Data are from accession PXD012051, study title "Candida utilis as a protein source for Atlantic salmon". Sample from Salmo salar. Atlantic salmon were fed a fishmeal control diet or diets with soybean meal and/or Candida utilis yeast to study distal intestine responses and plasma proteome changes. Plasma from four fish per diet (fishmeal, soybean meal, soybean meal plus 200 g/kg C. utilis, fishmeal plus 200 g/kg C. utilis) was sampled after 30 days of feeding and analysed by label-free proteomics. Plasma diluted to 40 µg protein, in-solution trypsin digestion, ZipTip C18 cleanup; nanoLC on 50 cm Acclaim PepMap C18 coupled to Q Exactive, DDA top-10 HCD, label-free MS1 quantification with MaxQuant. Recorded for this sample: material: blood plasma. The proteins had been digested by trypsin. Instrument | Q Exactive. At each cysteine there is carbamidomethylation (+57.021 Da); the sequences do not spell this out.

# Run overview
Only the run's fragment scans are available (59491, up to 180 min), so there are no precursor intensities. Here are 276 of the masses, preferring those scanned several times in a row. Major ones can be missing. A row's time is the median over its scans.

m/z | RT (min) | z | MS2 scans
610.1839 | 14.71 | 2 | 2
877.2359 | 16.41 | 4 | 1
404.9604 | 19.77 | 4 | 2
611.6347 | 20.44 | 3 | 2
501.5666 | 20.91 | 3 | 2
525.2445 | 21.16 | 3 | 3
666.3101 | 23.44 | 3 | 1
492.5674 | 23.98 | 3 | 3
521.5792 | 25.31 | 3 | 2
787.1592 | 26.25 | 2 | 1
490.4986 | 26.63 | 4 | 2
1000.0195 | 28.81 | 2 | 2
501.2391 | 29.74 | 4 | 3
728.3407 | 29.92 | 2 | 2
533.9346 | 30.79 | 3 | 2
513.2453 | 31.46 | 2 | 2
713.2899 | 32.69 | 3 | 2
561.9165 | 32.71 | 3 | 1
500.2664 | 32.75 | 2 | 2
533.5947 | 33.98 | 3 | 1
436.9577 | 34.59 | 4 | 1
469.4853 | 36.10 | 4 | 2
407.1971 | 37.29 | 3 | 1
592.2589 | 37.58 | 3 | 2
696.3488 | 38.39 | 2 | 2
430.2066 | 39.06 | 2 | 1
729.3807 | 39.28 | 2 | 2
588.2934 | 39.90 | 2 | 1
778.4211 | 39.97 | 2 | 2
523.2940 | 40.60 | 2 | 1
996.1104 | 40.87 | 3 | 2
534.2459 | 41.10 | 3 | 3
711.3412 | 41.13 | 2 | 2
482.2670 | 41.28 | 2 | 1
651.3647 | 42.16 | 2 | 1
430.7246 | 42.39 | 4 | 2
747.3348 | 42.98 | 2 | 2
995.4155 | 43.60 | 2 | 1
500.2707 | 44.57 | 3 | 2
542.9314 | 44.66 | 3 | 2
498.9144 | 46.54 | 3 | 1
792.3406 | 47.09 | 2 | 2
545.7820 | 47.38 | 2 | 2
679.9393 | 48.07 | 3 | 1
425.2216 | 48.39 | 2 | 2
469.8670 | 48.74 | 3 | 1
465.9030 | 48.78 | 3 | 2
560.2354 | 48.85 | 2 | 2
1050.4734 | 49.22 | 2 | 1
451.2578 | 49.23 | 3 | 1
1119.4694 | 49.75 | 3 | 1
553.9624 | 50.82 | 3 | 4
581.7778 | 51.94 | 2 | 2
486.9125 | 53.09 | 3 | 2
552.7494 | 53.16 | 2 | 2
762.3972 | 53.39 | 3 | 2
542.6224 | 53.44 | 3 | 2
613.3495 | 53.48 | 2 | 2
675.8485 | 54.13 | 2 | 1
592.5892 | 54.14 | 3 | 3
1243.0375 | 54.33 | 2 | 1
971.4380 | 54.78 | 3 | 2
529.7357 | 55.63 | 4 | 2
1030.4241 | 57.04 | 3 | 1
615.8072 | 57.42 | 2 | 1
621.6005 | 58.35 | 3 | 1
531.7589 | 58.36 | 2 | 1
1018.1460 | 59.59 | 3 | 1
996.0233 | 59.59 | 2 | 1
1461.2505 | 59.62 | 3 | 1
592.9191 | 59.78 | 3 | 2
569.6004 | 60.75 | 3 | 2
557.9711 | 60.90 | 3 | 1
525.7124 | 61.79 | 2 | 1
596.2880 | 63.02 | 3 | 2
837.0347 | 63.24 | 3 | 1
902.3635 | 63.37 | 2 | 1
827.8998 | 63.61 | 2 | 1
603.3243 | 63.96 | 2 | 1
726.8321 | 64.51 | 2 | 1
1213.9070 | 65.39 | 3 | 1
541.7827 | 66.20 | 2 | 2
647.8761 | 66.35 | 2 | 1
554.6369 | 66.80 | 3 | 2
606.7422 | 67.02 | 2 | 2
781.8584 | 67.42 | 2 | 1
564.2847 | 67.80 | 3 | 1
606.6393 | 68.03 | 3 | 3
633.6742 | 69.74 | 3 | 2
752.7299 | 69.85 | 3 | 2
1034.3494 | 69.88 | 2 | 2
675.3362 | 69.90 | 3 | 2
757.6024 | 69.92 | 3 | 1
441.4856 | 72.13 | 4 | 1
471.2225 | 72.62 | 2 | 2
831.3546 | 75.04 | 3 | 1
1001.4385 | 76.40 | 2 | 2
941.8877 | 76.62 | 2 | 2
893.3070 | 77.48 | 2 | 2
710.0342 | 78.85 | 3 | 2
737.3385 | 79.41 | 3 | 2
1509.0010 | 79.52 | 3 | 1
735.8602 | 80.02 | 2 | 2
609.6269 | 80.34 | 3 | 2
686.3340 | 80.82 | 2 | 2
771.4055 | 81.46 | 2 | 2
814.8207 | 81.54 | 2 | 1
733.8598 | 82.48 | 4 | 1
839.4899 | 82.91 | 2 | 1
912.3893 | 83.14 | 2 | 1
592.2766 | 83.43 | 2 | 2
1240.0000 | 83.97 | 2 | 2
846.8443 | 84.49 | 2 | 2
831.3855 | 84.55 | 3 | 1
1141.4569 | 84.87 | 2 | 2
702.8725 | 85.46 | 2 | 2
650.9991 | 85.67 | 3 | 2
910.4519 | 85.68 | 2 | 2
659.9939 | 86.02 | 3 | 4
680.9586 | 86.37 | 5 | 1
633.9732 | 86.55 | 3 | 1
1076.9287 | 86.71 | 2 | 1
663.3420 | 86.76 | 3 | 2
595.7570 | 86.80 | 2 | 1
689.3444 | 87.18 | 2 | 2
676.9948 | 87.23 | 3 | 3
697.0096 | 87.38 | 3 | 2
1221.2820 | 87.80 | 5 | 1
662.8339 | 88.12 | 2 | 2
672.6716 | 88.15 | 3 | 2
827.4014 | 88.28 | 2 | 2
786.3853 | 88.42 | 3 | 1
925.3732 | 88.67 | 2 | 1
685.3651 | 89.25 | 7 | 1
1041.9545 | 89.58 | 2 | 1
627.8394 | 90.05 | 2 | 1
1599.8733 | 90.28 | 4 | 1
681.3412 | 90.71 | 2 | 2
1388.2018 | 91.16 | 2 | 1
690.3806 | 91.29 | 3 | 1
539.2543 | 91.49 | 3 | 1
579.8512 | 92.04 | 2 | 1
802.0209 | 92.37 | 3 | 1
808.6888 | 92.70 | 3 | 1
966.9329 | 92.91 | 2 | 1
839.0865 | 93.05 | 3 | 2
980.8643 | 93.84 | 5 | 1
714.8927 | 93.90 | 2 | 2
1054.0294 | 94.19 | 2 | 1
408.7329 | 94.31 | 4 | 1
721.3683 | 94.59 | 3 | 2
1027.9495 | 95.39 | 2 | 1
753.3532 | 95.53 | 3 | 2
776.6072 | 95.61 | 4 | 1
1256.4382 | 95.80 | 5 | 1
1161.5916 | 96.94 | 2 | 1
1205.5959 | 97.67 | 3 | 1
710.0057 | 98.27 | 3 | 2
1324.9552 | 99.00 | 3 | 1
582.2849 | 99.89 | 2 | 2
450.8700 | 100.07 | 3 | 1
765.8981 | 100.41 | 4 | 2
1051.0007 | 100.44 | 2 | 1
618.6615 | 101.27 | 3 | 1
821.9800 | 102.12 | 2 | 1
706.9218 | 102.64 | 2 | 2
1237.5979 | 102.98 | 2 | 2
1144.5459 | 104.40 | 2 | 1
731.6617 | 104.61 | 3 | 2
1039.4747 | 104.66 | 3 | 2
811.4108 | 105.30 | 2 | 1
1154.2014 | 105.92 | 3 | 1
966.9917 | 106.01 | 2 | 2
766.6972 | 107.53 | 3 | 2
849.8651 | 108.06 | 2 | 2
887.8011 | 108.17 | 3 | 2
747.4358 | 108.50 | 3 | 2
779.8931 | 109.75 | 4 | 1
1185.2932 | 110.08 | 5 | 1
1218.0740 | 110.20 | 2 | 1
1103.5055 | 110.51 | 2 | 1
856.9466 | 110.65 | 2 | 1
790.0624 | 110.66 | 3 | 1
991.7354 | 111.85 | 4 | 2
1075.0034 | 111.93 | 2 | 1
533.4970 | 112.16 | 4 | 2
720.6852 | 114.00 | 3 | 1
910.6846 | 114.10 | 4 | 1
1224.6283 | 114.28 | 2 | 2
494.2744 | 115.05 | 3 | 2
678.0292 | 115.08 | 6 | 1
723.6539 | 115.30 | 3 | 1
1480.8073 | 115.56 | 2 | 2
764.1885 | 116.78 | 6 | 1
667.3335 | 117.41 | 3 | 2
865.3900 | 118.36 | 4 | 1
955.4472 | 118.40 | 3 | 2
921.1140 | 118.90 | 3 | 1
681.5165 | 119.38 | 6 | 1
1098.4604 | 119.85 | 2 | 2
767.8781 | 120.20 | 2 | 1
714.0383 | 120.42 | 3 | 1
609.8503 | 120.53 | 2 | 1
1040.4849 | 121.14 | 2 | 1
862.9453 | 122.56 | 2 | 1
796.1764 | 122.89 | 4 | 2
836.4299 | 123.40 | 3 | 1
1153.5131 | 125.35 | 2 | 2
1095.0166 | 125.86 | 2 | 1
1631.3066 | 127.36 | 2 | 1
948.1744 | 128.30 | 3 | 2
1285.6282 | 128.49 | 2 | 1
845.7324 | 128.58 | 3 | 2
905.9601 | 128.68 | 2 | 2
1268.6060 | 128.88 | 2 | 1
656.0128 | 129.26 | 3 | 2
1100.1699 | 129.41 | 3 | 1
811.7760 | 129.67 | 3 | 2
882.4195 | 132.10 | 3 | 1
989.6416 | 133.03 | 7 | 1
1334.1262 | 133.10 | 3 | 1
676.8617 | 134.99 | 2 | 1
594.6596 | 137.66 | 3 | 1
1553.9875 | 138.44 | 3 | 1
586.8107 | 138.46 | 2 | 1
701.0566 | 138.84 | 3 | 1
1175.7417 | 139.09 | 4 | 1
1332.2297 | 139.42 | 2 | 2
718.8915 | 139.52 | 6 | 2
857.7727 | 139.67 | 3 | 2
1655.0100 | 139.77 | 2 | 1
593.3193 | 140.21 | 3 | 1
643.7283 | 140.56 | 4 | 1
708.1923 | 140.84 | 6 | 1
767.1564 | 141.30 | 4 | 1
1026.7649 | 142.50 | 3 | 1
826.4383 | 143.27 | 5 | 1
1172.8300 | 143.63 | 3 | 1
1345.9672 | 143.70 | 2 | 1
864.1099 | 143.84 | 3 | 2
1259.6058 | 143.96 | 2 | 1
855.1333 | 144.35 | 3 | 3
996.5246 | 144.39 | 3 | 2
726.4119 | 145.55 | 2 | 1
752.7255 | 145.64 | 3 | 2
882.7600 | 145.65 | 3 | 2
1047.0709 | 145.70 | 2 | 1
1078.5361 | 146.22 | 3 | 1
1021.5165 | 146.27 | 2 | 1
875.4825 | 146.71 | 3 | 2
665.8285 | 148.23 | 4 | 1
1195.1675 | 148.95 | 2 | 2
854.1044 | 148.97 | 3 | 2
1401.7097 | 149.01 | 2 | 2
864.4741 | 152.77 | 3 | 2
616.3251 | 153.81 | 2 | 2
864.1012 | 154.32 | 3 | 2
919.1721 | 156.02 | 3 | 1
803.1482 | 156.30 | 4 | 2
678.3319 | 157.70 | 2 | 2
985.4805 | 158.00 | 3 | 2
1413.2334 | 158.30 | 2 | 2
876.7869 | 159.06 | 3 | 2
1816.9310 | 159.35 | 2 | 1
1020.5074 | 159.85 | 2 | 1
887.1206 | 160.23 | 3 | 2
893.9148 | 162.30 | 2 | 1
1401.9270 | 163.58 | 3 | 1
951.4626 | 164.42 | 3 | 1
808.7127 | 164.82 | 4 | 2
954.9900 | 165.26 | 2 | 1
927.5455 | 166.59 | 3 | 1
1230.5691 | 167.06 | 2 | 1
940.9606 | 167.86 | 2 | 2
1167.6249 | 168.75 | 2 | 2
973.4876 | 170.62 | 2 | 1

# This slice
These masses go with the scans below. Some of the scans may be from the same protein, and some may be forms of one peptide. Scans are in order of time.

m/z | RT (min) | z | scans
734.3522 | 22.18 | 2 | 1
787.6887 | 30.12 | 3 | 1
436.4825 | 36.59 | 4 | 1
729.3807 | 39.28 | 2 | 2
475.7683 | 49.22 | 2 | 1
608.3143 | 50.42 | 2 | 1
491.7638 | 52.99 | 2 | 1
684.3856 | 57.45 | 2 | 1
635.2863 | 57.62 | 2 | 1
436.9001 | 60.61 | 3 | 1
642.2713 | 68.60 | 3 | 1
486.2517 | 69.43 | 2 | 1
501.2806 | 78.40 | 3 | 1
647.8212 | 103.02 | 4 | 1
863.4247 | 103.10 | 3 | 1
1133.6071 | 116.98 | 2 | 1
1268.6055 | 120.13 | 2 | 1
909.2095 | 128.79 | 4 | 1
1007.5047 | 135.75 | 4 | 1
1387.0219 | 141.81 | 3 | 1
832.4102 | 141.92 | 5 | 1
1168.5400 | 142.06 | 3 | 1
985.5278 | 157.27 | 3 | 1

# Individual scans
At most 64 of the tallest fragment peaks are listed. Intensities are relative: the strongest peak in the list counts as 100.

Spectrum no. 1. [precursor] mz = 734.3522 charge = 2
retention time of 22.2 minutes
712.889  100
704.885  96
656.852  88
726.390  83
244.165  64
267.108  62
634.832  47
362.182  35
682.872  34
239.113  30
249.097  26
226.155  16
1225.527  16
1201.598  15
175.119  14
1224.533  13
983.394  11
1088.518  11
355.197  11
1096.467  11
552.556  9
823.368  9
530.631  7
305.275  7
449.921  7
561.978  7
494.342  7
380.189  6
What each peak is: 244.165 y2 +PK | 1088.518 y9 | 1201.598 y10 +L | 267.108 b2 +HE | 380.189 b3 +L | 823.368 b7 | 983.394 b8 +C | 1096.467 b9 +L | 1224.533 b10 +Q | 226.155 y2-H2O | 355.197 y3-NH3 | 249.097 b2-H2O | 362.182 b3-H2O | 239.113 a2 | 1225.527 b10 isotope
Ranked matches:
* HELSNQNCLQPK | 99%

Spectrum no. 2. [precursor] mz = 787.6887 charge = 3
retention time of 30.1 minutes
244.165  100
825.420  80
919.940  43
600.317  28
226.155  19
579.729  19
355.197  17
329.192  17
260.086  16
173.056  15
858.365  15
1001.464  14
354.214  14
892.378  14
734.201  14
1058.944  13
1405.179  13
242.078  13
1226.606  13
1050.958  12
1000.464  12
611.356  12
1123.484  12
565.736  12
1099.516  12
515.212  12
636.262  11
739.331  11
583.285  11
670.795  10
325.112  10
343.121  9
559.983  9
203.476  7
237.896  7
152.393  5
What each peak is: 244.165 y2 +PK | 1001.464 y8 | 919.940 y16²⁺ | 173.056 b2 +DG | 260.086 b3 +S | 515.212 b10²⁺ | 579.729 b11²⁺ +E | 636.262 b12²⁺ +L | 226.155 y2-H2O | 354.214 y3-H2O | 355.197 y3-NH3 | 242.078 b3-H2O | 343.121 b4-H2O | 670.795 b13-H2O²⁺
Ranked matches:
* DGSTCSAGRHELSNQNCLQPK selected as M+2 | 75%
* DGSTCSAGRHELSNQN[Deamidated]CLQPK selected as M+1 | 5%
* DGSTCSAGRHELSN[Deamidated]QNCLQPK selected as M+1 | 5%
* none of these | 15%
Either deamidation, or the instrument picked a heavier isotope.

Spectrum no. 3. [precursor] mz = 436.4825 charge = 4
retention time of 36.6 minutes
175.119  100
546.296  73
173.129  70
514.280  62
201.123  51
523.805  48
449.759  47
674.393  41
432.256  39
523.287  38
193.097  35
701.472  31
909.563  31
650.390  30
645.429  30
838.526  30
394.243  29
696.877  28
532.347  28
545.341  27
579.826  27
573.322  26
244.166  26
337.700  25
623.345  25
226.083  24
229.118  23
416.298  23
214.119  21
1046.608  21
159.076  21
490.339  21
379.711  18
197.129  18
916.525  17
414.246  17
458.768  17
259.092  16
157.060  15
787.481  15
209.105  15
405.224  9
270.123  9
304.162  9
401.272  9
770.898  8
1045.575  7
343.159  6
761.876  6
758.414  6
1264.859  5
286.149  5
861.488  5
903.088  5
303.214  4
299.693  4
What each peak is: 175.119 y1 +R | 304.162 y2 +E | 432.256 y3 +K | 546.296 y4 +N | 674.393 y5 +K | 337.700 y5²⁺ | 787.481 y6 +L | 394.243 y6²⁺ | 916.525 y7 +E | 458.768 y7²⁺ | 1045.575 y8 +E | 523.287 y8²⁺ | 579.826 y9²⁺ +L | 214.119 b2 +VN | 343.159 b3 +E | 286.149 y2-H2O | 414.246 y3-H2O | 449.759 y7-H2O²⁺ | 514.280 y8-H2O²⁺ | 259.092 internal EE
Ranked matches:
* VNENQLEELKNKER | 99%

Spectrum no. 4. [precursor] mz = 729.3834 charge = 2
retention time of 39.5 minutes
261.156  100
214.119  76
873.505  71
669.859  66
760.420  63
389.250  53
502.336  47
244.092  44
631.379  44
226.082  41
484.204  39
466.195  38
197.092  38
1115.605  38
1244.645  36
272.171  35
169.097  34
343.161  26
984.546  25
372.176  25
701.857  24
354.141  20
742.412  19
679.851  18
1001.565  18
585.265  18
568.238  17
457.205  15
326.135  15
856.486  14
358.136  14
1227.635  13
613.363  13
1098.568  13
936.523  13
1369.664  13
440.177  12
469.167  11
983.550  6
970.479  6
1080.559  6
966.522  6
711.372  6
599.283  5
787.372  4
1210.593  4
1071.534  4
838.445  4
Against scan 3, this peptide measures about 285.15 Da lighter. Recurring here: scan 3's b2 and b3. Moved by the same mass: scan 3's y5 to 389.250 (y3 here), y6 to 502.336 (y4 here), y7 to 631.379 (y5 here), y8 to 760.420 (y6 here).
What each peak is: 261.156 y2 +NK | 389.250 y3 +K | 502.336 y4 +L | 631.379 y5 +E | 760.420 y6 +E | 873.505 y7 +L | 1001.565 y8 +Q | 1115.605 y9 +N | 1244.645 y10 +E | 679.851 y11²⁺ +N | 214.119 b2 +VN | 343.161 b3 +E | 457.205 b4 +N | 585.265 b5 +Q | 613.363 y5-H2O | 742.412 y6-H2O | 856.486 y7-NH3 | 983.550 y8-H2O | 984.546 y8-NH3 | 197.092 b2-NH3 | 326.135 b3-NH3 | 440.177 b4-NH3 | 568.238 b5-NH3 | 226.082 internal NE-H2O | 244.092 internal NE | 358.136 internal NEN | 372.176 internal LEE
Ranked matches:
* VNENQLEELKNK | 99%

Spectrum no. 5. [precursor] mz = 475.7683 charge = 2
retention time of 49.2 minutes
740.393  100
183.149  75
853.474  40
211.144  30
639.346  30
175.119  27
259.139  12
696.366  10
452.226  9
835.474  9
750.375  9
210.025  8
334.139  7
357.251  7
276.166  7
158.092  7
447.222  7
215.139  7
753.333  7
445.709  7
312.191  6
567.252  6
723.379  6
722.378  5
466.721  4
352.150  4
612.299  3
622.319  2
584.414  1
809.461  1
What each peak is: 175.119 y1 +R | 639.346 y5 | 740.393 y6 +T | 853.474 y7 +L | 211.144 b2 +PL | 312.191 b3 +T | 158.092 y1-NH3 | 622.319 y5-NH3 | 722.378 y6-H2O | 835.474 y7-H2O | 183.149 a2 | 215.139 internal LT
Ranked matches:
* PLTTSLYR | 98%

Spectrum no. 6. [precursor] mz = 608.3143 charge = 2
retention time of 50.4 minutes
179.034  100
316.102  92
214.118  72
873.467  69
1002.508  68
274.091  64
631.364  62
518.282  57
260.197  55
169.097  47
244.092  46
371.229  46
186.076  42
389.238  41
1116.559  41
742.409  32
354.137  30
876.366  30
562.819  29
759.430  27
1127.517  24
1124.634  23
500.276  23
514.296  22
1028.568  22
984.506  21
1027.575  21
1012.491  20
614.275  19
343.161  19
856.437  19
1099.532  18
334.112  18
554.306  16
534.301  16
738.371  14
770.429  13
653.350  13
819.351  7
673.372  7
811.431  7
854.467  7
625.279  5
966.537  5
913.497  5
Compared with scan 4, the neutral mass is about 242.14 Da lighter. Recurring here: that scan's b2 and b3. Shifted by that mass: scan 4's y4 to 260.197 (y2 here), y5 to 389.238 (y3 here), y6 to 518.282 (y4 here), y7 to 631.364 (y5 here), y8 to 759.430 (y6 here).
What each peak is: 260.197 y2 +LK | 389.238 y3 +E | 518.282 y4 +E | 631.364 y5 +L | 759.430 y6 +Q | 873.467 y7 +N | 1002.508 y8 +E | 1116.559 y9 +N | 214.118 b2 +VN | 343.161 b3 +E | 371.229 y3-H2O | 500.276 y4-H2O | 856.437 y7-NH3 | 984.506 y8-H2O | 1099.532 y9-NH3 | 244.092 internal NE
Ranked matches:
* VNENQLEELK | 99%

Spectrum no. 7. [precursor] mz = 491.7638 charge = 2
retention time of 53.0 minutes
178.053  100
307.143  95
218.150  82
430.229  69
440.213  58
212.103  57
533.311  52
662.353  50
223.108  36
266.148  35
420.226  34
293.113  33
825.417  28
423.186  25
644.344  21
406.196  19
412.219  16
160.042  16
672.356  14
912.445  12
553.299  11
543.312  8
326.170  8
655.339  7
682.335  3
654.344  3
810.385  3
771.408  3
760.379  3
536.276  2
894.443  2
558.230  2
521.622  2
What each peak is: 430.229 y4 | 543.312 y5 +L | 440.213 b4 | 553.299 b5 +L | 412.219 y4-H2O | 423.186 b4-NH3 | 536.276 b5-NH3
Ranked matches:
* QDPVLPADK | 20%
* QDPVIPADK | 20%
* none of these | 60%
Mass alone cannot separate the I and L versions.
Likely co-fragmented peptide: ASYELLCK, charge 2, m/z 492.25; its peaks: 307.143 y2 | 420.226 y3 | 533.311 y4 | 662.353 y5 | 825.417 y6 | 912.445 y7

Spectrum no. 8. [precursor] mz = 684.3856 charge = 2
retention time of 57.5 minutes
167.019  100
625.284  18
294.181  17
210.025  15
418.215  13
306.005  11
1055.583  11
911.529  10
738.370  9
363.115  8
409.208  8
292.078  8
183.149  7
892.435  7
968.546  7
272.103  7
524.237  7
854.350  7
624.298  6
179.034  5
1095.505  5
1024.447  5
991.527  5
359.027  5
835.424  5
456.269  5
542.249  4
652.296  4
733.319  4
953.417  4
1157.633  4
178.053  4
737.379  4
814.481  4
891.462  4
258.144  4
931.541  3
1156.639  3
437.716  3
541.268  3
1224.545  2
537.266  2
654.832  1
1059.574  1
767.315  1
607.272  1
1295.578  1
What each peak is: 814.481 y7 | 911.529 y8 +P | 456.269 y8²⁺ | 968.546 y9 +G | 1055.583 y10 +S | 738.370 b8 | 537.266 b6-NH3
Ranked matches:
* LAQSGPPSTLLQR | 90%

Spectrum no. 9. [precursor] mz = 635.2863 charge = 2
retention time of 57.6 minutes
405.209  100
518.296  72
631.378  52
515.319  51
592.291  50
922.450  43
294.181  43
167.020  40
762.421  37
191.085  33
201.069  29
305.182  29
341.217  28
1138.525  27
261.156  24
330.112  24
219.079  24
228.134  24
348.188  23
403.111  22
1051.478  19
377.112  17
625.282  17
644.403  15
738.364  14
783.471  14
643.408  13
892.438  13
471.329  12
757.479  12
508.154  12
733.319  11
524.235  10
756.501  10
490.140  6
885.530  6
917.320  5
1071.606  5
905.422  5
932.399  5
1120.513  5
What each peak is: 261.156 y2 +NK | 348.188 y3 +S | 405.209 y4 +G | 518.296 y5 +L | 631.378 y6 +L | 762.421 y7 +M | 922.450 y8 +C | 1138.525 y10 +SE | 219.079 b2 +MS | 508.154 b4 +EC | 905.422 y8-NH3 | 1120.513 y10-H2O | 201.069 b2-H2O | 330.112 b3-H2O | 490.140 b4-H2O | 191.085 a2 | 377.112 internal SEC
Ranked matches:
* MSECMLLGSNK | 99%

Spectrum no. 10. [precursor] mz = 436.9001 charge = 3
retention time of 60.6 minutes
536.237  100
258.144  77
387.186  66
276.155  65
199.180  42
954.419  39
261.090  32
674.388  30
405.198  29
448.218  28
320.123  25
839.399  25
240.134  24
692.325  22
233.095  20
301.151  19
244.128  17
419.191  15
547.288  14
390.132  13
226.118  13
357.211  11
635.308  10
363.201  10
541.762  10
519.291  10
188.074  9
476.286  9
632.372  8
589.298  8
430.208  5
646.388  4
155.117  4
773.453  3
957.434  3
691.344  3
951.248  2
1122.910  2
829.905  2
What each peak is: 276.155 y2 +EK | 405.198 y3 +E | 536.237 y4 +M | 635.308 y5 +V | 692.325 y6 +G | 839.399 y7 +F | 954.419 y8 +D | 541.762 y9²⁺ +K | 674.388 b6 | 773.453 b7 +V | 258.144 y2-H2O | 387.186 y3-H2O | 589.298 y10-H2O²⁺ | 199.180 a2 | 646.388 a6 | 233.095 internal ME-CO | 244.128 internal KD | 261.090 internal ME | 320.123 internal DFG | 357.211 internal LKD | 390.132 internal MEE | 419.191 internal DFGV | 448.218 internal KDFG
Ranked matches:
* LLKDFGVMEEK | 99%

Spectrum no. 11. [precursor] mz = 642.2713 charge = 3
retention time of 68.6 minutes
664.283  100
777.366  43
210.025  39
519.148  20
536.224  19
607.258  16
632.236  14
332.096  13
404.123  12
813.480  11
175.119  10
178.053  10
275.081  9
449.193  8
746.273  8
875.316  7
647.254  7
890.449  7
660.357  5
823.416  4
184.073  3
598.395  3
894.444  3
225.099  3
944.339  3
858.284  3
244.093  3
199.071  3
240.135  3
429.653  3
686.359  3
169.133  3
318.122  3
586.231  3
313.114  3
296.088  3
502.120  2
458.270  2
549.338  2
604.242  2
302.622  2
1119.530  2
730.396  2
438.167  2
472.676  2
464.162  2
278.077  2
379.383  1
What each peak is: 175.119 y1 +R | 449.193 y3 +NC | 225.099 y3²⁺ | 536.224 y4 +S | 607.258 y5 +A | 664.283 y6 +G | 777.366 y7 +L | 890.449 y8 +L | 275.081 b2 +NC | 404.123 b3 +E | 519.148 b4 +D | 632.236 b5 +I | 746.273 b6 +N | 875.316 b7 +E | 318.122 y2-NH3 | 647.254 y6-NH3 | 502.120 b4-NH3 | 858.284 b7-NH3 | 604.242 a5 | 244.093 internal NE
Ranked matches:
* NCEDINECLLGASNCR | 99%

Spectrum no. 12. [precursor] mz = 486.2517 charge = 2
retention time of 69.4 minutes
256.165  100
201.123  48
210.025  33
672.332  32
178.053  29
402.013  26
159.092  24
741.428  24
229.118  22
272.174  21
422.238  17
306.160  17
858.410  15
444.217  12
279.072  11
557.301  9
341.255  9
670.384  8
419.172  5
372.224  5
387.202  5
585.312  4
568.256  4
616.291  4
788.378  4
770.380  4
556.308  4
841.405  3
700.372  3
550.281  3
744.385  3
What each peak is: 422.238 y3 +FQK | 672.332 y5 +SY | 858.410 y6 +W | 387.202 b3 +IWS | 272.174 a2 | 159.092 imm. W
Ranked matches:
* IWSYFQK | 80%
* none of these | 20%

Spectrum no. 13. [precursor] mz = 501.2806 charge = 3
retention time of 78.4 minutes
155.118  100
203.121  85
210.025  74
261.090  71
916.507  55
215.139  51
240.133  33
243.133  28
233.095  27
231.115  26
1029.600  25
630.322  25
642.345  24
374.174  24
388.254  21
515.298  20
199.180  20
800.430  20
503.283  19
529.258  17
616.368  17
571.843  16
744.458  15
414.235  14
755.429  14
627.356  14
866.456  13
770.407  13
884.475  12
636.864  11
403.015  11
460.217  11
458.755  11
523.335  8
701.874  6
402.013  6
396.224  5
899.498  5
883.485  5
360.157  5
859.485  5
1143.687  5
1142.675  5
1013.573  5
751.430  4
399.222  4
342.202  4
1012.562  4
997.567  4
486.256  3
What each peak is: 388.254 y3 +LQK | 503.283 y4 +D | 616.368 y5 +I | 744.458 y6 +K | 859.485 y7 +D | 916.507 y8 +G | 458.755 y8²⁺ | 1029.600 y9 +L | 515.298 y9²⁺ | 1142.675 y10 +L | 571.843 y10²⁺ | 231.115 b2 +VM | 360.157 b3 +E | 486.256 y4-NH3 | 1012.562 y9-NH3 | 627.356 y11-H2O²⁺ | 203.121 a2 | 342.202 internal IDL | 374.174 internal MEL | 399.222 internal LLGD | 414.235 internal LGDK | 1013.573 y9-NH3 isotope | 1143.687 y10 isotope
Ranked matches:
* VMELLGDKIDLQK | 99%

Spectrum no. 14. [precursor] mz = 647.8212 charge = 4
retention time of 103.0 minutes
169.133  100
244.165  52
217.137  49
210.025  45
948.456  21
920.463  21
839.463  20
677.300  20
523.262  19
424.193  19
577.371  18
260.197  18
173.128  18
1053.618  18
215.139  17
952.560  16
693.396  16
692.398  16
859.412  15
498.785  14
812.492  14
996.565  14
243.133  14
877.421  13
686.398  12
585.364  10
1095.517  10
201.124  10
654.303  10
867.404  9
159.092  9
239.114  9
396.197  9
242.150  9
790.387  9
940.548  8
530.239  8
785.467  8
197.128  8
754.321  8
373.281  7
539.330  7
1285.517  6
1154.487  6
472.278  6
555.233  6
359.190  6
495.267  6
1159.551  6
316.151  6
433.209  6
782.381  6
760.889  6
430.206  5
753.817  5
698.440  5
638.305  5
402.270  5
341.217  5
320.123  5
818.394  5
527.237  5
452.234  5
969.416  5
What each peak is: 260.197 y2 +LK | 373.281 y3 +L | 577.371 y5 +GF | 692.398 y6 +N[Deamidated] | 839.463 y7 +F | 952.560 y8 +I | 1053.618 y9 +T | 760.889 y13²⁺ | 818.394 y14²⁺ +D | 430.206 b4 | 217.137 a2 | 320.123 internal FN[Deamidated]G | 424.193 internal ANTH | 433.209 internal IFN[Deamidated]G | 159.092 imm. W
Ranked matches:
* LMANTHVWDSENHTIFN[Deamidated]GFLLK | 90%

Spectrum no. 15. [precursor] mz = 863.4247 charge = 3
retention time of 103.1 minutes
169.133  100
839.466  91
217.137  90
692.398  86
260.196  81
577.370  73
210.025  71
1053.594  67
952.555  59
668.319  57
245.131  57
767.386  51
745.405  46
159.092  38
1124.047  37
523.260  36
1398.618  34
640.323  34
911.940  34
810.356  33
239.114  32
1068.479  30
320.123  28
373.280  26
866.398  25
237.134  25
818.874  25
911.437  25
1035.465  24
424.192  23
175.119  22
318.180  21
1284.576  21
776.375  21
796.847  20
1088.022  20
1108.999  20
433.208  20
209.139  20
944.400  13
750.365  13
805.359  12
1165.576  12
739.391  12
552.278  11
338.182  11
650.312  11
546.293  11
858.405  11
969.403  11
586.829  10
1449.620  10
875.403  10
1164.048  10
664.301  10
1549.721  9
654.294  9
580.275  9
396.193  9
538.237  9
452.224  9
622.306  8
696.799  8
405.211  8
The same neutral mass as scan 14, at another charge and at about the same time. Recurring here: scan 14's y2, y3, y5, y6, y7 and y8.
What each peak is: 260.196 y2 +LK | 373.280 y3 +L | 577.370 y5 +GF | 692.398 y6 +N[Deamidated] | 839.466 y7 +F | 952.555 y8 +I | 1053.594 y9 +T | 911.437 y15²⁺ | 245.131 b2 +LM | 668.319 b6 | 767.386 b7 +V | 1068.479 b9 +WD | 1284.576 b11 +SE | 1398.618 b12 +N | 875.403 b15²⁺ +HTI | 586.829 y10-H2O²⁺ | 1164.048 y20-NH3²⁺ | 650.312 b6-H2O | 750.365 b7-NH3 | 810.356 b14-NH3²⁺ | 866.398 b15-H2O²⁺ | 217.137 a2 | 640.323 a6 | 739.391 a7 | 209.139 internal HV-CO | 237.134 internal HV | 239.114 internal TH | 318.180 internal GFL | 320.123 internal FN[Deamidated]G | 338.182 internal THV | 424.192 internal ANTH | 433.208 internal IFN[Deamidated]G | 452.224 internal NTHV | 538.237 internal HVWD | 159.092 imm. W | 911.940 y15²⁺ isotope
Ranked matches:
* LMANTHVWDSENHTIFN[Deamidated]GFLLK | 99%

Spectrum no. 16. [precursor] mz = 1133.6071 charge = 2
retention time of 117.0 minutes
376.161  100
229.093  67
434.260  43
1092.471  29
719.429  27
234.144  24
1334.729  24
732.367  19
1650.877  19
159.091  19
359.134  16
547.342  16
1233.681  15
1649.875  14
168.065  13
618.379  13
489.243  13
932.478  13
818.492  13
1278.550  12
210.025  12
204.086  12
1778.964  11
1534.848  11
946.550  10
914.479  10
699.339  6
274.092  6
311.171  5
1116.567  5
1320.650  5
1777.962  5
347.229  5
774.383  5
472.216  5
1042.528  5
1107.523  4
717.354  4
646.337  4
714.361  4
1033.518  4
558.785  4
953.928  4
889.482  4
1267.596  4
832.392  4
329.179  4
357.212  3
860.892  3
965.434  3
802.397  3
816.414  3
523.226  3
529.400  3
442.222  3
What each peak is: 234.144 y2 +SK | 347.229 y3 +L | 434.260 y4 +S | 547.342 y5 +I | 618.379 y6 +A | 719.429 y7 +T | 818.492 y8 +V | 946.550 y9 +Q | 1233.681 y11 +TW | 1334.729 y12 +T | 1534.848 y14 +SI | 1649.875 y15 +D | 1777.962 y16 +K | 889.482 y16²⁺ | 229.093 b2 +NN | 376.161 b3 +F | 489.243 b4 +L | 732.367 b6 +KD | 932.478 b8 +SI | 1033.518 b9 +T | 1320.650 b11 +TW | 774.383 b13²⁺ +QV | 359.134 b3-NH3 | 472.216 b4-NH3 | 714.361 b6-H2O | 914.479 b8-H2O | 1116.567 b10-H2O | 558.785 b10-H2O²⁺ | 816.414 b14-NH3²⁺ | 311.171 internal QVT-H2O | 329.179 internal QVT | 357.212 internal LKD | 159.091 imm. W | 1650.877 y15 isotope
Ranked matches:
* NNFLKDSITTWQVTAISLSK | 75%
* none of these | 25%

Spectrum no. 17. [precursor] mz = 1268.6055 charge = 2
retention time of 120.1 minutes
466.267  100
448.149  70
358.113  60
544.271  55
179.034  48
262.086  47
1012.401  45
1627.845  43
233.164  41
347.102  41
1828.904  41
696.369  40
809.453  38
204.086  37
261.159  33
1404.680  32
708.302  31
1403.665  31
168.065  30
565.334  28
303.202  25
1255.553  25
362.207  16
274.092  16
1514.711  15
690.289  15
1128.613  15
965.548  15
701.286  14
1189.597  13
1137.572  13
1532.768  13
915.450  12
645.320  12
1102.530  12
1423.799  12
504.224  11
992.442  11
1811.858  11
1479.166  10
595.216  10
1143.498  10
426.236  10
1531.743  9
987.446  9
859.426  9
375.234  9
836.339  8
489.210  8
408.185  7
What each peak is: 303.202 y3 +GVK | 466.267 y4 +Y | 565.334 y5 +V | 696.369 y6 +M | 809.453 y7 +I | 965.548 y9 +GV | 1128.613 y10 +Y | 1403.665 y12 +CD | 1531.743 y13 +Q | 1828.904 y16 +PSL | 261.159 b2 +FL | 362.207 b3 +T | 708.302 b6 +CAD | 1514.711 y13-NH3 | 1811.858 y16-NH3 | 504.224 b4-H2O | 690.289 b6-H2O | 233.164 a2 | 262.086 internal TC | 347.102 internal CAD | 426.236 internal PSLQ | 448.149 internal TCAD | 489.210 internal SLQC | 1404.680 y12 isotope
Ranked matches:
* FLTCADPSLQCDYGVIMVYGVK | 99%

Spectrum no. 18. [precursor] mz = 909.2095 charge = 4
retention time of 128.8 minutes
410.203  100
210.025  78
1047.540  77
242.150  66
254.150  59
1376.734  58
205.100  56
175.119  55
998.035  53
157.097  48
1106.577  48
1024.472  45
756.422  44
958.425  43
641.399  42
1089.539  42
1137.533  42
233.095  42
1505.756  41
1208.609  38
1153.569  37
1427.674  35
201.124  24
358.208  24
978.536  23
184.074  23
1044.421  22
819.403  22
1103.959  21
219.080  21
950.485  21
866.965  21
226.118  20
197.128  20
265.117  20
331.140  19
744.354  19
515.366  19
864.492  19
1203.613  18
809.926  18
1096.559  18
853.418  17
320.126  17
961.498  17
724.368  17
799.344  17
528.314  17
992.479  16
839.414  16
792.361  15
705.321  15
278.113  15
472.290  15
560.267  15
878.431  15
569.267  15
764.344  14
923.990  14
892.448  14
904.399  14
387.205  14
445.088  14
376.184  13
What each peak is: 175.119 y1 +R | 515.366 y4 +IVK | 864.492 y7 +SFD | 978.536 y8 +N | 1106.577 y9 +Q | 1376.734 y12 +GNV | 1505.756 y13 +E | 809.926 y14²⁺ +L | 923.990 y16²⁺ +DI | 233.095 b2 +TM | 320.126 b3 +S | 799.344 b8 | 1024.472 b10 +PQ | 1137.533 b11 +L | 569.267 b11²⁺ | 961.498 y8-NH3 | 560.267 b11-H2O²⁺ | 205.100 a2 | 376.184 internal FDI
Ranked matches:
* TMSPAHSSPQLSSDIVFDILEGNVQNSFDIVKR selected as M+2 | 90%

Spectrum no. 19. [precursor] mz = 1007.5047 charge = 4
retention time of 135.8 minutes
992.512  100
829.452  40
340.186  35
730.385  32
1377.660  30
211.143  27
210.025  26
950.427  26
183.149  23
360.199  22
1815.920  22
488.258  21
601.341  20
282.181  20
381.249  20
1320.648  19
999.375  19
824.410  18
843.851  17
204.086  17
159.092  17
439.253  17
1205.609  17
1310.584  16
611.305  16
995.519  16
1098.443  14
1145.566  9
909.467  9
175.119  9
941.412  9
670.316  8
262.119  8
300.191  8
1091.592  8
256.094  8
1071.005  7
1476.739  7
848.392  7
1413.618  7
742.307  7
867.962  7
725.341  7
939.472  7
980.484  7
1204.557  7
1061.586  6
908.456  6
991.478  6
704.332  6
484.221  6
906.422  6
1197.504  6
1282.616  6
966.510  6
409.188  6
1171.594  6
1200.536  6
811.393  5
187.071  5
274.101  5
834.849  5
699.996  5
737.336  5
What each peak is: 175.119 y1 +R | 360.199 y3 +AN | 488.258 y4 +Q | 601.341 y5 +L | 730.385 y6 +E | 829.452 y7 +V | 992.512 y8 +Y | 1091.592 y9 +V | 1205.609 y10 +N | 1320.648 y11 +D | 1377.660 y12 +G | 1476.739 y13 +V | 1815.920 y16 +PLE | 908.456 y16²⁺ | 300.191 b3 +LVS | 282.181 b3-H2O | 381.249 b4-H2O | 848.392 b17-H2O²⁺ | 941.412 b19-NH3²⁺ | 1145.566 b23-NH3²⁺ | 183.149 internal IP-CO | 187.071 internal DA | 211.143 internal IP | 256.094 internal SDA-H2O | 274.101 internal SDA | 340.186 internal PLE | 439.253 internal PLEV | 611.305 internal PLEVGD | 159.092 imm. W
Ranked matches:
* LVSVWDTVGSDAHDSGSNAVVIPLEVGDNVYVELQANR selected as M+2 | 70%
* LVSVWDTVGSDAHDSGSN[Deamidated]AVVIPLEVGDNVYVELQANR selected as M+1 | 15%
Either deamidation, or the instrument picked a heavier isotope.

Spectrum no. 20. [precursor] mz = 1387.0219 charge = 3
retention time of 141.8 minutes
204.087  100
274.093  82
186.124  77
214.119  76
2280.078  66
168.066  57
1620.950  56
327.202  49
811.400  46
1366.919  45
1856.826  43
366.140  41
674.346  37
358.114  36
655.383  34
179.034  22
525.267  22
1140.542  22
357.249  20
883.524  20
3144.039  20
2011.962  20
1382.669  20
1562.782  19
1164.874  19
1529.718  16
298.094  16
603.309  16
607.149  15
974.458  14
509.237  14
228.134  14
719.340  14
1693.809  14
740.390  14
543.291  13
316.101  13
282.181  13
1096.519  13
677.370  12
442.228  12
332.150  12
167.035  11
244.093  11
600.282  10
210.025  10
What each peak is: 603.309 y6 | 674.346 y7 +A | 811.400 y8 +H | 974.458 y9 +Y | 1856.826 y15 | 2280.078 y20 | 1140.542 y20²⁺ | 214.119 b2 +NV | 327.202 b3 +I | 655.383 b6 +TNI | 525.267 b5-NH3 | 186.124 a2 | 228.134 internal VAG | 442.228 internal PSTGV
Ranked matches:
* NVITNIGSAYNPSTGVFAAPVAGVYYFN[Deamidated]FFYHAGGNEVK selected as M+2 | 45%
* NVITNIGSAYNPSTGVFAAPVAGVYYFNFFYHAGGNEVK selected as M+3 | 15%
* none of these | 40%
Either deamidation, or the instrument picked a heavier isotope.

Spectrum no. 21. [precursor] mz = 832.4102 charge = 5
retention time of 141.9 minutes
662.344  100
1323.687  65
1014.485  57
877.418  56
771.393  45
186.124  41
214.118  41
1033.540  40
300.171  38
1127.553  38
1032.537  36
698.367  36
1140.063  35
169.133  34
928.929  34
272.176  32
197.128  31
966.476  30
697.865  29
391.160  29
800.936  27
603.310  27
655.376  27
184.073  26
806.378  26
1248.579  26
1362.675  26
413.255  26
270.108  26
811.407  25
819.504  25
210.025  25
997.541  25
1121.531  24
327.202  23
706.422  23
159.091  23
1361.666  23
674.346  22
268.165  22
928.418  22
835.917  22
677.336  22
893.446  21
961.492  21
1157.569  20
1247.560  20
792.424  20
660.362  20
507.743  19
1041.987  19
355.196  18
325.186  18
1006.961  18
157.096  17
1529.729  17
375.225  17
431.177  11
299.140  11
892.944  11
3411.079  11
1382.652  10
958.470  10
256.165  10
What each peak is: 375.225 y3 +EVK | 603.310 y6 +GGN | 674.346 y7 +A | 811.407 y8 +H | 1121.531 y10 +FY | 1382.652 y12 +NF | 1529.729 y13 +F | 928.418 y15²⁺ +YY | 1041.987 y18²⁺ +AGV | 1140.063 y20²⁺ +PV | 1362.675 y25²⁺ | 214.118 b2 +NV | 327.202 b3 +I | 655.376 b6 +TNI | 1033.540 b10 | 186.124 a2 | 268.165 internal APV | 325.186 internal PVAG
Ranked matches:
* NVITNIGSAYNPSTGVFAAPVAGVYYFNFFYHAGGNEVK selected as M+2 | 75%
* NVITNIGSAYN[Deamidated]PSTGVFAAPVAGVYYFNFFYHAGGNEVK selected as M+1 | 10%
Either deamidation, or the instrument picked a heavier isotope.

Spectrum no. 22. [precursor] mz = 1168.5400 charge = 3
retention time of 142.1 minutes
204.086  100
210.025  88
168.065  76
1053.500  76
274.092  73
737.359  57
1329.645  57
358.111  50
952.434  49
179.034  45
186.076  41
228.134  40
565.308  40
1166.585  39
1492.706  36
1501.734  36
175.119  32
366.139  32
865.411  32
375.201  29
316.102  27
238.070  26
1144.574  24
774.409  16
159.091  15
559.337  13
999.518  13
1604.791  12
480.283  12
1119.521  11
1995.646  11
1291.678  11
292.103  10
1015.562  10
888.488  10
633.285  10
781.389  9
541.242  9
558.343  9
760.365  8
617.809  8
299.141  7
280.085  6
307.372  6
What each peak is: 175.119 y1 +R | 565.308 y4 +YNL | 737.359 y6 +GD | 865.411 y7 +Q | 1053.500 y9 +TS | 1166.585 y10 +L | 1329.645 y11 +Y | 1492.706 y12 +Y | 159.091 imm. W
Ranked matches:
* GFGDLQSASGEFWLGNDNLYYLTSQGDYNLR selected as M+3 | 65%
* GFGDLQSASGEFWLGN[Deamidated]DNLYYLTSQGDYNLR selected as M+2 | 10%
* GFGDLQSASGEFWLGNDN[Deamidated]LYYLTSQGDYNLR selected as M+2 | 10%
* none of these | 15%
Either deamidation, or the instrument picked a heavier isotope.

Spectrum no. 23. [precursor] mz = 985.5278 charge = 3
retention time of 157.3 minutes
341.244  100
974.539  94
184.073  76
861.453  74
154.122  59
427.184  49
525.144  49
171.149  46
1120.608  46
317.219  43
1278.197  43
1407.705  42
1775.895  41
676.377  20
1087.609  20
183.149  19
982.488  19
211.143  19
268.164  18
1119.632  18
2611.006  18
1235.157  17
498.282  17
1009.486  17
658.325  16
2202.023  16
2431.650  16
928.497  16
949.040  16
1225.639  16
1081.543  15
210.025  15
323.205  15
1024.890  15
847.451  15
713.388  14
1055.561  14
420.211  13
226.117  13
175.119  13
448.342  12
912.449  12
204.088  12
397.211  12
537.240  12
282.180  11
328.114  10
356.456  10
What each peak is: 317.219 y3 +GLK | 676.377 y6 +LMD | 861.453 y8 +GQ | 974.539 y9 +I | 1087.609 y10 +I | 949.040 y17²⁺ | 1119.632 y20²⁺ +LNN | 1278.197 y23²⁺ +STE | 928.497 y25³⁺ +PM | 268.164 b3 +LGP
Ranked matches:
* LGPMSTELNNPLKDIDKIIGQLMDGLK selected as M+1 | 90%

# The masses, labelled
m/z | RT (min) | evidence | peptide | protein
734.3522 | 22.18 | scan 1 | HELSNQNCLQPK | L-rhamnose-binding lectin CSL1 isoform X1 (A0A1S3SC33)
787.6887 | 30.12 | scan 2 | DGSTCSAGRHELSNQNCLQPK selected as M+2 (uncertain) | L-rhamnose-binding lectin CSL1 isoform X1 (A0A1S3SC33)
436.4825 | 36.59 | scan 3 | VNENQLEELKNKER | a variant or close relative of Complement C1q subcomponent subunit B (A0A1S3QRS8)
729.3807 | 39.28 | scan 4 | VNENQLEELKNK | a variant or close relative of Complement C1q subcomponent subunit B (A0A1S3QRS8)
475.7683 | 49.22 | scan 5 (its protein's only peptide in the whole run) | PLTTSLYR | Cdc42 effector protein 2 (A0A1S3SNP7) (rests on one peptide)
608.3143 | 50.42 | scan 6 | VNENQLEELK | a variant or close relative of Complement C1q subcomponent subunit B (A0A1S3QRS8)
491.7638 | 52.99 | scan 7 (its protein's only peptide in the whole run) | QDPVLPADK (only a guess) | ADP-ribosylation factor-binding protein GGA1 (A0A1S3S4H0), if the peptide is right (rests on one peptide)
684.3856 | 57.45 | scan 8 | LAQSGPPSTLLQR | Coagulation factor VII (A0A1S3MTM9)
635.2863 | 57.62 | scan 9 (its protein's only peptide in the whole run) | MSECMLLGSNK | Phospholipase A2 inhibitor 31 kDa subunit (A0A1S3MUZ7) (rests on one peptide)
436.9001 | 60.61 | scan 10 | LLKDFGVMEEK | Complement C1q subcomponent subunit B (A0A1S3QRS8)
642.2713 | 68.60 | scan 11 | NCEDINECLLGASNCR | FBLN1
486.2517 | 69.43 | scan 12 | IWSYFQK (uncertain) | LOW QUALITY PROTEIN: ectonucleotide pyrophosphatase/phosphodiesterase family member 2-like (A0ABM3D1C0), if the peptide is right
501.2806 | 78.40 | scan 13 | VMELLGDKIDLQK | Apolipoprotein M (A0A1S3M8M8)
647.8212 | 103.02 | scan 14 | LMANTHVWDSENHTIFN[Deamidated]GFLLK | Complement C1q subcomponent subunit B (A0A1S3QRS8)
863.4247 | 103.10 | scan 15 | LMANTHVWDSENHTIFN[Deamidated]GFLLK | Complement C1q subcomponent subunit B (A0A1S3QRS8)
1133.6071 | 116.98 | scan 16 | NNFLKDSITTWQVTAISLSK (uncertain) | -
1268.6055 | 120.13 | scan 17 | FLTCADPSLQCDYGVIMVYGVK | L-rhamnose-binding lectin CSL1 isoform X1 (A0A1S3SC33)
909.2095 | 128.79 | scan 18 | TMSPAHSSPQLSSDIVFDILEGNVQNSFDIVKR selected as M+2 | FBLN1
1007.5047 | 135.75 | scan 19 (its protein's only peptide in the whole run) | LVSVWDTVGSDAHDSGSNAVVIPLEVGDNVYVELQANR selected as M+2 (uncertain) | Complement C1q-like protein 2 isoform X1 (A0A1S3R8C1) (rests on one peptide)
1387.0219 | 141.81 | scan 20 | NVITNIGSAYNPSTGVFAAPVAGVYYFN[Deamidated]FFYHAGGNEVK selected as M+2 (only a guess) | Complement C1q subcomponent subunit B (A0A1S3QRS8), if the peptide is right
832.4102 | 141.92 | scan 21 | NVITNIGSAYNPSTGVFAAPVAGVYYFNFFYHAGGNEVK selected as M+2 (uncertain) | Complement C1q subcomponent subunit B (A0A1S3QRS8)
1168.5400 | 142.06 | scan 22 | GFGDLQSASGEFWLGNDNLYYLTSQGDYNLR selected as M+3 (uncertain) | fgl1
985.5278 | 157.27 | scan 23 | LGPMSTELNNPLKDIDKIIGQLMDGLK selected as M+1 | LOW QUALITY PROTEIN: ectonucleotide pyrophosphatase/phosphodiesterase family member 2-like (A0ABM3D1C0)

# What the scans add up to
- Scans 1, 2 and 17: 3 peptides of L-rhamnose-binding lectin CSL1 isoform X1 (LOC106608489, A0A1S3SC33). These scans cover residues 42-63 and 258-278 of its 325 residues.
- Scans 3, 4, 6, 10, 14, 15 and 21: 6 peptides of Complement C1q subcomponent subunit B (LOC106597563, A0A1S3QRS8) or of its close relatives. Scan 20 may belong here too.
- Scans 11 and 18: 2 peptides of Fibulin-1 (FBLN1, B5X3N0). These scans cover residues 201-216 and 608-640 of its 693 residues.